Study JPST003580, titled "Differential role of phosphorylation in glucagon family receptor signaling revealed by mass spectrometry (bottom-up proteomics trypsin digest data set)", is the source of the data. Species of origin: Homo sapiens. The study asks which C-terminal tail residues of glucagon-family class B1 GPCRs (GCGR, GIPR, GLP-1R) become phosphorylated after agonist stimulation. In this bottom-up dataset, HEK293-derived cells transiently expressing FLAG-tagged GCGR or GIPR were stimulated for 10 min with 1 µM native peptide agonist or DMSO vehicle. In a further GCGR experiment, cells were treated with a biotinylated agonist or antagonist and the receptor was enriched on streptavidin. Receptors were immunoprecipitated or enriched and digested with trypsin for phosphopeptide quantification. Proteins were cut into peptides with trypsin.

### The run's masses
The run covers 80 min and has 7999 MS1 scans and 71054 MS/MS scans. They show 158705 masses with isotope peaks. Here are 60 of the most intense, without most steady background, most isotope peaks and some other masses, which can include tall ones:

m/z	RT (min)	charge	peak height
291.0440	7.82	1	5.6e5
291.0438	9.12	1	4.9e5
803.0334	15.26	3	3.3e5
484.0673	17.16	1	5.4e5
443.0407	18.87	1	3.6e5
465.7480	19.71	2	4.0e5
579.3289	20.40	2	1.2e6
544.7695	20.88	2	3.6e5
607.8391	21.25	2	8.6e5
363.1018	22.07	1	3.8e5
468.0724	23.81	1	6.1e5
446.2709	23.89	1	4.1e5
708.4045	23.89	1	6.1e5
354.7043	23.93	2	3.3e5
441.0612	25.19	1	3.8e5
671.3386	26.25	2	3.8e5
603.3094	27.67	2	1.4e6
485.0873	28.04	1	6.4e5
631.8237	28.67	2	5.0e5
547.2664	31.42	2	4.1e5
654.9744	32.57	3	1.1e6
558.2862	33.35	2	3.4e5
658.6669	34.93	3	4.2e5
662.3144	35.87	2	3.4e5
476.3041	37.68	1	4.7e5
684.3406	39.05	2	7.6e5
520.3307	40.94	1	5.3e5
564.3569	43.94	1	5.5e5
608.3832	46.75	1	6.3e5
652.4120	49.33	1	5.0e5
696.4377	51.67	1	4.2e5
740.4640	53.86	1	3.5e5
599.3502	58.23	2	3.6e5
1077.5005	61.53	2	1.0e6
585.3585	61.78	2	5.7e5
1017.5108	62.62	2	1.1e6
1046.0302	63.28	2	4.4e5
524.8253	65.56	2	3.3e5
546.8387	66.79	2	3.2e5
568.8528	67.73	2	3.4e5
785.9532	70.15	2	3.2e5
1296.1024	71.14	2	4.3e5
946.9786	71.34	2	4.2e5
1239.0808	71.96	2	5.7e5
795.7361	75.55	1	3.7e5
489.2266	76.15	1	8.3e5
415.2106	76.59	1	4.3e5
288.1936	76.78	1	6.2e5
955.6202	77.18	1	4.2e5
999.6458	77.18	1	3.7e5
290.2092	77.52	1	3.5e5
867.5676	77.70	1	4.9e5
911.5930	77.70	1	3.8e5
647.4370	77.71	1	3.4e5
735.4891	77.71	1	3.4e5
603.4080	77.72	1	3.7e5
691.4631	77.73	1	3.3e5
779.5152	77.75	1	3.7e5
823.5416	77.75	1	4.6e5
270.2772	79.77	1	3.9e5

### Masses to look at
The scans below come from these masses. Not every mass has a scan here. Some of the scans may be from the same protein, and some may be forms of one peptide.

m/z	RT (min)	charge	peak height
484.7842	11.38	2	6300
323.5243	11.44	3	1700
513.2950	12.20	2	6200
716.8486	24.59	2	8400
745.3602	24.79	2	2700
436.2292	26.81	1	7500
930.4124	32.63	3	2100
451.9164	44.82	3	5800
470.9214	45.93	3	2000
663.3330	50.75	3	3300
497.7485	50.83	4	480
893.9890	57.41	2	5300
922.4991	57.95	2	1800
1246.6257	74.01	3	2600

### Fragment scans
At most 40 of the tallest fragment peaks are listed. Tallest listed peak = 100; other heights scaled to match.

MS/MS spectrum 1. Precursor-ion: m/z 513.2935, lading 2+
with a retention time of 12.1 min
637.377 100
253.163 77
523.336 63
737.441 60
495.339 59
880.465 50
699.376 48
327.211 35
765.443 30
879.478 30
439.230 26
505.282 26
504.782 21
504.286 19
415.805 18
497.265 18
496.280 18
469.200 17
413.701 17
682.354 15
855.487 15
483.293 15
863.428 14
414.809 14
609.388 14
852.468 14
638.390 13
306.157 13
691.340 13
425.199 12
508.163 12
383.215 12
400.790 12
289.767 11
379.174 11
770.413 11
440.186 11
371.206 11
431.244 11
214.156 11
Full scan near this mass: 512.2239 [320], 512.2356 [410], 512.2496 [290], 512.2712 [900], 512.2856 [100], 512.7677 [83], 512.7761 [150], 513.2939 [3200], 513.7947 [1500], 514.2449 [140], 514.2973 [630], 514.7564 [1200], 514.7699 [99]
Rank 1: [Carbamidomethyl]-LRPVNQNK
How sure: 80%
Source protein: RNA-binding protein FXR1 (FXR1, P51114), if the peptide is right
Ion assignments:
b5: 637.377
b4-H2O 2+: 253.163
b4: 523.336
a6: 737.441
a4: 495.339
y6: 699.376
b2: 327.211
b6: 765.443
b7: 879.478
int. PVNQ: 439.230
precursor-NH3 2+ 13C: 505.282
precursor-NH3 2+: 504.782
precursor-H2O 2+: 504.286
y6-NH3: 682.354
y7: 855.487
b6 2+: 383.215
y3-H2O: 371.206
b7-H2O 2+: 431.244

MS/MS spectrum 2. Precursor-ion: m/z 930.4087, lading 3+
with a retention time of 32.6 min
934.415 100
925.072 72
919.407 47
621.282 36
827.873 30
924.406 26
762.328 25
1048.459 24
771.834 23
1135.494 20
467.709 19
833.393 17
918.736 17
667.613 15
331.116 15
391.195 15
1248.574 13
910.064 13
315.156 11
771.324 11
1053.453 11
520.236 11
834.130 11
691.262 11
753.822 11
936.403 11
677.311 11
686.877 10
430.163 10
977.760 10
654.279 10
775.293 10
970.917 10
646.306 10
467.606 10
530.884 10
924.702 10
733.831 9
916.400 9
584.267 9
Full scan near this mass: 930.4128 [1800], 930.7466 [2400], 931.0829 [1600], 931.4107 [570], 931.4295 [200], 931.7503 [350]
Rank 1: not identified

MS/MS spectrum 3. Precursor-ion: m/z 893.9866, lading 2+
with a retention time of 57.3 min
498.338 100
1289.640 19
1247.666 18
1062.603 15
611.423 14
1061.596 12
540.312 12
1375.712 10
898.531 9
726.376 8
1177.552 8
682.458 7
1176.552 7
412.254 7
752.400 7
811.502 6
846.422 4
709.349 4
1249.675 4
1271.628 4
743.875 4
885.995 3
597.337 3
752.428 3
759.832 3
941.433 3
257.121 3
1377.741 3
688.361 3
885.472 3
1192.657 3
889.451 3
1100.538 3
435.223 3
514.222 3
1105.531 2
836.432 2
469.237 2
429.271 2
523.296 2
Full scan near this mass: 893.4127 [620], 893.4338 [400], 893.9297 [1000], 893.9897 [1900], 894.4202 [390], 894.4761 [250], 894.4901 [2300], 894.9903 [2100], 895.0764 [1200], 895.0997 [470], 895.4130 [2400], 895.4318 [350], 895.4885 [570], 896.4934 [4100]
Rank 1: VLAQQGEYSEAIPILR
How sure: 99%
Source protein: Peptidyl-prolyl cis-trans isomerase FKBP8 (FKBP8, Q14318)
Ion assignments:
y4: 498.338
b12: 1289.640
y11: 1247.666
y9 13C: 1062.603
y5: 611.423
y9: 1061.596
b5: 540.312
y12: 1375.712
y8: 898.531
b7: 726.376
b11 13C: 1177.552
y6: 682.458
b11: 1176.552
b4: 412.254
y13 2+: 752.400
y7: 811.502
b7-NH3: 709.349
b12-H2O: 1271.628
y13-NH3 2+: 743.875
b6: 597.337
int. QQ: 257.121
y12 2+: 688.361
precursor-NH3 2+: 885.472
b8: 889.451

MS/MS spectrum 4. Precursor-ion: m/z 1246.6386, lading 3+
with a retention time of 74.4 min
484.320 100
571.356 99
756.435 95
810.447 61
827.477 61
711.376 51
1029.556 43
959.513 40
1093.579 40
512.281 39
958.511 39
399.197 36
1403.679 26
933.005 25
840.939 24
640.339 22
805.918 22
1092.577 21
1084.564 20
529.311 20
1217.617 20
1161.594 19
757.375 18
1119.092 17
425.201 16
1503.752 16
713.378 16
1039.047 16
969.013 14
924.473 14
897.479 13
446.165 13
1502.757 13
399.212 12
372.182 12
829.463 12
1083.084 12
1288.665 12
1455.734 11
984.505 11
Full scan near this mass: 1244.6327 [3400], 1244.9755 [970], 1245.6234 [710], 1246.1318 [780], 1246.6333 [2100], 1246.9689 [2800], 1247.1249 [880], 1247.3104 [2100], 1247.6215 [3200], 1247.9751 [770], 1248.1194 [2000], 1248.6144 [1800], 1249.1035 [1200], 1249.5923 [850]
Rank 1: [Carbamidomethyl]-AQAALQAVNSVQSGNLALAASAAAVDAGMAMAGQSPVLR
How sure: 40%
Source protein: Polypyrimidine tract-binding protein 1 (PTBP1, P26599), if the peptide is right
Ion assignments:
y4: 484.320
y5: 571.356
y7: 756.435
b8: 810.447
y8: 827.477
b7: 711.376
y10: 1029.556
y9 13C: 959.513
b11-NH3: 1093.579
b5: 512.281
y9: 958.511
b4: 399.197
y14: 1403.679
b6: 640.339
b11-H2O: 1092.577
y12: 1217.617
y15 13C: 1503.752
b9: 924.473
y15: 1502.757
y13: 1288.665
y31-H2O 2+: 1455.734

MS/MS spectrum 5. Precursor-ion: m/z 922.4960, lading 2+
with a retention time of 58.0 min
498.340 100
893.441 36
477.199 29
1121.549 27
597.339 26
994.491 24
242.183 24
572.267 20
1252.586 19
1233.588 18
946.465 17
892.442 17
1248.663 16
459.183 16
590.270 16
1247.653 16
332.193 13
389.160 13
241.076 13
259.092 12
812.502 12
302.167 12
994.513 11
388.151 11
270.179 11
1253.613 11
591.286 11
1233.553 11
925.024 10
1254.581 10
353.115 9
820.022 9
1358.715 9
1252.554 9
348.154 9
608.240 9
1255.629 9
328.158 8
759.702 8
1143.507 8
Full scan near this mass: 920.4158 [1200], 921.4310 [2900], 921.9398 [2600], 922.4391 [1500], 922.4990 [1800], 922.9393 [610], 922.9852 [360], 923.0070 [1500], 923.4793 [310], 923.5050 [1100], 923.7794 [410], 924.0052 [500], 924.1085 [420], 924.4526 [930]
Rank 1: [Carbamidomethyl]-VLAQQGEYSEAIPILR
How sure: 35%
Source protein: Peptidyl-prolyl cis-trans isomerase FKBP8 (FKBP8, Q14318), if the peptide is right
Ion assignments:
y4: 498.340
b5: 597.339
a2: 242.183
b11: 1233.588
b8: 946.465
y11 13C: 1248.663
y11: 1247.653
b2: 270.179
y12-NH3: 1358.715

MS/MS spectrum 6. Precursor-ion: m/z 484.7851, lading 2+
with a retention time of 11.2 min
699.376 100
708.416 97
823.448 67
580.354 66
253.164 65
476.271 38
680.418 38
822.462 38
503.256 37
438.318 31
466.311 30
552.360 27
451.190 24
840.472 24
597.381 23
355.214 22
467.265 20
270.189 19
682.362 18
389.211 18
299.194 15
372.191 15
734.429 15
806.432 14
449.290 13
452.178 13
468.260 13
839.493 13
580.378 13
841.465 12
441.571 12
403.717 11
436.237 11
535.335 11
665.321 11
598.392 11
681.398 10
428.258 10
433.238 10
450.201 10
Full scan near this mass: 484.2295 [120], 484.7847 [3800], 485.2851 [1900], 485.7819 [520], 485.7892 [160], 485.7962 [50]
Rank 1: LRPVNQNK
How sure: 99%
Source protein: RNA-binding protein FXR1 (FXR1, P51114)
Ion assignments:
y6: 699.376
b6: 708.416
b5: 580.354
b2-NH3: 253.164
precursor-NH3 2+: 476.271
a6: 680.418
b7: 822.462
y4: 503.256
a4: 438.318
b4: 466.311
a5: 552.360
b2: 270.189
y3: 389.211
y3-NH3: 372.191
b4-NH3: 449.290

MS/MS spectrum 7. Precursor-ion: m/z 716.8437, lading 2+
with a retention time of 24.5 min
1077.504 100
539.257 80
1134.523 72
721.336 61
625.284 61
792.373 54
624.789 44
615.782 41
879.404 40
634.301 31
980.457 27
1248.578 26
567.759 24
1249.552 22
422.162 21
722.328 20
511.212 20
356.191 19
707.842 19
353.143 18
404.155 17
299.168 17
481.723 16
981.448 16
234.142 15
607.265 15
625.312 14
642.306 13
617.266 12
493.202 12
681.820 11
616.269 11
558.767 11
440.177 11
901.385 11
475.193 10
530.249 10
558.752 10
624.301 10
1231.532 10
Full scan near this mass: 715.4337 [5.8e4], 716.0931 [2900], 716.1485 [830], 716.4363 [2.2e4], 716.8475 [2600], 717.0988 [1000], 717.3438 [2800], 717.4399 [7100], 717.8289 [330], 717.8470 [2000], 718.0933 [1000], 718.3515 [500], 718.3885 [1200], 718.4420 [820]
Rank 1: AINGPTSASGDDISK
How sure: 99%
Source protein: RNA-binding protein FXR1 (FXR1, P51114)
Ion assignments:
y11: 1077.504
y11 2+: 539.257
y12: 1134.523
y7: 721.336
y8: 792.373
y13 2+: 624.789
y13-H2O 2+: 615.782
y9: 879.404
y6: 634.301
y10: 980.457
y13: 1248.578
y12 2+: 567.759
b4: 356.191
precursor-H2O 2+: 707.842
b3: 299.168
y10-H2O 2+: 481.723
y2: 234.142
y6-NH3: 617.266
y13-NH3 2+: 616.269
y12-H2O 2+: 558.767
y11-H2O 2+: 530.249
b7-NH3: 624.301
y13-NH3: 1231.532

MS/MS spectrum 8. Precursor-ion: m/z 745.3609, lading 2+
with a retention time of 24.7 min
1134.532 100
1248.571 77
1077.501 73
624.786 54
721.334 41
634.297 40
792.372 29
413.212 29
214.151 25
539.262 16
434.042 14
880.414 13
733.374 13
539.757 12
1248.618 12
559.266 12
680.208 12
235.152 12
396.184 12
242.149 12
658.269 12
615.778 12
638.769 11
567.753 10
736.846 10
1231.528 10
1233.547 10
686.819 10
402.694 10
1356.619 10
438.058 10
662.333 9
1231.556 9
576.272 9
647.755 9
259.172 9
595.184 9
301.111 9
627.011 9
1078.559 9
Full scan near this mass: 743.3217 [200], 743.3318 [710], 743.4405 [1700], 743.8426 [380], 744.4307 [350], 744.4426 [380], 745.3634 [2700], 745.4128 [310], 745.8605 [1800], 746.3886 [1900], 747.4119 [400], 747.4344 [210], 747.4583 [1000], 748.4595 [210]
Rank 1: [Carbamidomethyl]-AINGPTSASGDDISK
How sure: 30%
Source protein: RNA-binding protein FXR1 (FXR1, P51114), if the peptide is right
Ion assignments:
y12: 1134.532
y13: 1248.571
y11: 1077.501
y13 2+: 624.786
y7: 721.334
y6: 634.297
y8: 792.372
b4: 413.212
a2: 214.151
y11 2+: 539.262
y5-H2O: 559.266
b4-NH3: 396.184
b2: 242.149
y13-H2O 2+: 615.778
precursor-NH3 2+: 736.846
y13-NH3: 1231.556

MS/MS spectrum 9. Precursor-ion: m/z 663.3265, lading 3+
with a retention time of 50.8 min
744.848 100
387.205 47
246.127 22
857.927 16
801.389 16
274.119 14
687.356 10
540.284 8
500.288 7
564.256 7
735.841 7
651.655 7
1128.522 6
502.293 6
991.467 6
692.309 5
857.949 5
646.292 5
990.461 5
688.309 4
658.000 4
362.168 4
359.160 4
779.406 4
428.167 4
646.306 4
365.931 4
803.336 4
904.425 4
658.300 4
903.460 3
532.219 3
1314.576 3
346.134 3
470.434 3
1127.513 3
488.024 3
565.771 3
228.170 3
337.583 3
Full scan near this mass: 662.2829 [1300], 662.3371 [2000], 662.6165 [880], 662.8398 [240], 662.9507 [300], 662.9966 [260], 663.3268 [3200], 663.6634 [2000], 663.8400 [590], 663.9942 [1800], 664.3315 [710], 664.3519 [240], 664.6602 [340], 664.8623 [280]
Rank 1: C[Carbamidomethyl]LLIPTYHSTDFEVHR
How sure: 90%
Source protein: Dolichyl pyrophosphate Glc1Man9GlcNAc2 alpha-1,3-glucosyltransferase (ALG8, Q9BVK2)
Ion assignments:
y12 2+: 744.848
b3: 387.205
a2: 246.127
y14 2+: 857.927
y13 2+: 801.389
b2: 274.119
y5: 687.356
y4: 540.284
b4: 500.288
y9 2+: 564.256
y12-H2O 2+: 735.841
y8 13C: 991.467
y8: 990.461
int. PTY: 362.168
y9: 1127.513

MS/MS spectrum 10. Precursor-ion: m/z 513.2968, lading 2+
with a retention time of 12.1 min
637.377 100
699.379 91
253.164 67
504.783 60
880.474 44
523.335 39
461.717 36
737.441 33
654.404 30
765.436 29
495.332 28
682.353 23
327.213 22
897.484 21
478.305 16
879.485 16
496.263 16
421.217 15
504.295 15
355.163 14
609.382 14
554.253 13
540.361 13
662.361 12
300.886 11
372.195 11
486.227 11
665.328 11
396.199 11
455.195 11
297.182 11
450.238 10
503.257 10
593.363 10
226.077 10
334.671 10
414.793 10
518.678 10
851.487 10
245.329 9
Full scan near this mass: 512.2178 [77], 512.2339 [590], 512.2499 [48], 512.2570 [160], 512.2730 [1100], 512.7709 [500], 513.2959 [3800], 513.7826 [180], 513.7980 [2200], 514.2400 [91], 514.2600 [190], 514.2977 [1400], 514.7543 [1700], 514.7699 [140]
Compared with scan 6, the neutral mass is about 57.02 Da heavier. Shared peaks include scan 6's y4 and y6. Shifted by that mass: scan 6's b2 to 327.213, b4 to 523.335, b5 to 637.377, b6 to 765.436, b7 to 879.485.
Rank 1: [Carbamidomethyl]-LRPVNQNK
How sure: 70%
Source protein: RNA-binding protein FXR1 (FXR1, P51114), if the peptide is right
Ion assignments:
b5: 637.377
y6: 699.379
b4-H2O 2+: 253.164
precursor-NH3 2+: 504.783
b4: 523.335
a6: 737.441
b6: 765.436
y6-NH3: 682.353
b2: 327.213
b7: 879.485
precursor-H2O 2+: 504.295
a5: 609.382
y4-NH3: 486.227
y4: 503.257
a7: 851.487

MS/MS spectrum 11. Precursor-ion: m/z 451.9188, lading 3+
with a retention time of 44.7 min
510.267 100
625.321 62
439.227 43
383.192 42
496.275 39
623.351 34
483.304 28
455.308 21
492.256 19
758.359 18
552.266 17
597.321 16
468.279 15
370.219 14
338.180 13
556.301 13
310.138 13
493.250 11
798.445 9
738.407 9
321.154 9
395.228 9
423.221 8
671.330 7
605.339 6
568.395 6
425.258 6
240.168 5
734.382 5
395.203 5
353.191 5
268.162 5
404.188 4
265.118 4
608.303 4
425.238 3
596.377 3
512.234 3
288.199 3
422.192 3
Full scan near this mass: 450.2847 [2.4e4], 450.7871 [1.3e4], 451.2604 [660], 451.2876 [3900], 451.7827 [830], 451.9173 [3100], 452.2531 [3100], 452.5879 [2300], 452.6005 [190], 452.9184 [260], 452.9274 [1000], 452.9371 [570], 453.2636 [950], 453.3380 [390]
Rank 1: RVNILSDMHLR
How sure: 99%
Source protein: RNA-binding protein FXR1 (FXR1, P51114)
Ion assignments:
b4: 483.304
a4: 455.308
y6: 758.359
b3: 370.219
y4: 556.301
b7: 798.445
y5: 671.330
a5: 568.395
y3: 425.258
b3-NH3: 353.191
b5: 596.377
y2: 288.199

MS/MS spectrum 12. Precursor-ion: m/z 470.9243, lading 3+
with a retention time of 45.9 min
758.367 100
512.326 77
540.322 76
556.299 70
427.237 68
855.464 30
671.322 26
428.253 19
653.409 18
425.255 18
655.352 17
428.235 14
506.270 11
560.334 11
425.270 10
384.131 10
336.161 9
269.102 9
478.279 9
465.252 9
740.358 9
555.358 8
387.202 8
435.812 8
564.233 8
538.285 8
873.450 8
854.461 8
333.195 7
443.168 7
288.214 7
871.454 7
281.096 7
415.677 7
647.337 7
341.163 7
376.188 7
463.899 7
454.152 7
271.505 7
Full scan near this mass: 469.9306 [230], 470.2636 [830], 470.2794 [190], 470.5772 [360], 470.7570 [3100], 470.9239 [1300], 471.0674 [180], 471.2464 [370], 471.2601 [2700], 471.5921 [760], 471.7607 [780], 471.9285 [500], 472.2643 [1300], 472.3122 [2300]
Relative to scan 11, the neutral mass is about 57.02 Da heavier. The peaks in common include that scan's y3, y4, y5 and y6. Shifted by that mass: that scan's b3 to 427.237, b4 to 540.322, b5 to 653.409, b7 to 855.464.
Rank 1: [Carbamidomethyl]-RVNILSDMHLR
How sure: 55%
Source protein: RNA-binding protein FXR1 (FXR1, P51114), if the peptide is right
Ion assignments:
y6: 758.367
a4: 512.326
b4: 540.322
y4: 556.299
b3: 427.237
b7: 855.464
y5: 671.322
b5: 653.409
y3: 425.255
b7 2+: 428.235
int. DMH: 384.131
y5 2+: 336.161
precursor-NH3 3+: 465.252
y6-H2O: 740.358
y4-H2O: 538.285
y7: 871.454

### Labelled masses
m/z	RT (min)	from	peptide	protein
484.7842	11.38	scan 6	LRPVNQNK	FXR1
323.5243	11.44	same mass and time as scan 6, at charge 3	LRPVNQNK	FXR1
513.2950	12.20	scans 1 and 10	[Carbamidomethyl]-LRPVNQNK (uncertain)	FXR1, if the peptide is right
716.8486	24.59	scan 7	AINGPTSASGDDISK	FXR1
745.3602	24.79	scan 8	[Carbamidomethyl]-AINGPTSASGDDISK (only a guess)	FXR1, if the peptide is right
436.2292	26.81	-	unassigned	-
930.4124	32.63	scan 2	unassigned	-
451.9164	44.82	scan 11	RVNILSDMHLR	FXR1
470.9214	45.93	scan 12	[Carbamidomethyl]-RVNILSDMHLR (uncertain)	FXR1, if the peptide is right
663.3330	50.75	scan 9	C[Carbamidomethyl]LLIPTYHSTDFEVHR	ALG8
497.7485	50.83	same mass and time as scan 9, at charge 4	C[Carbamidomethyl]LLIPTYHSTDFEVHR	ALG8
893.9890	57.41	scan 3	VLAQQGEYSEAIPILR	FKBP8
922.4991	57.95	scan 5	[Carbamidomethyl]-VLAQQGEYSEAIPILR (only a guess)	FKBP8, if the peptide is right
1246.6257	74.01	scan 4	[Carbamidomethyl]-AQAALQAVNSVQSGNLALAASAAAVDAGMAMAGQSPVLR (only a guess)	PTBP1, if the peptide is right

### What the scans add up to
- Scans 6, 7 and 11: 3 peptides of RNA-binding protein FXR1 (FXR1, P51114). These scans cover residues 112-119, 180-190 and 579-593 of its 621 residues. Scans 1, 8, 10 and 12 may belong here too.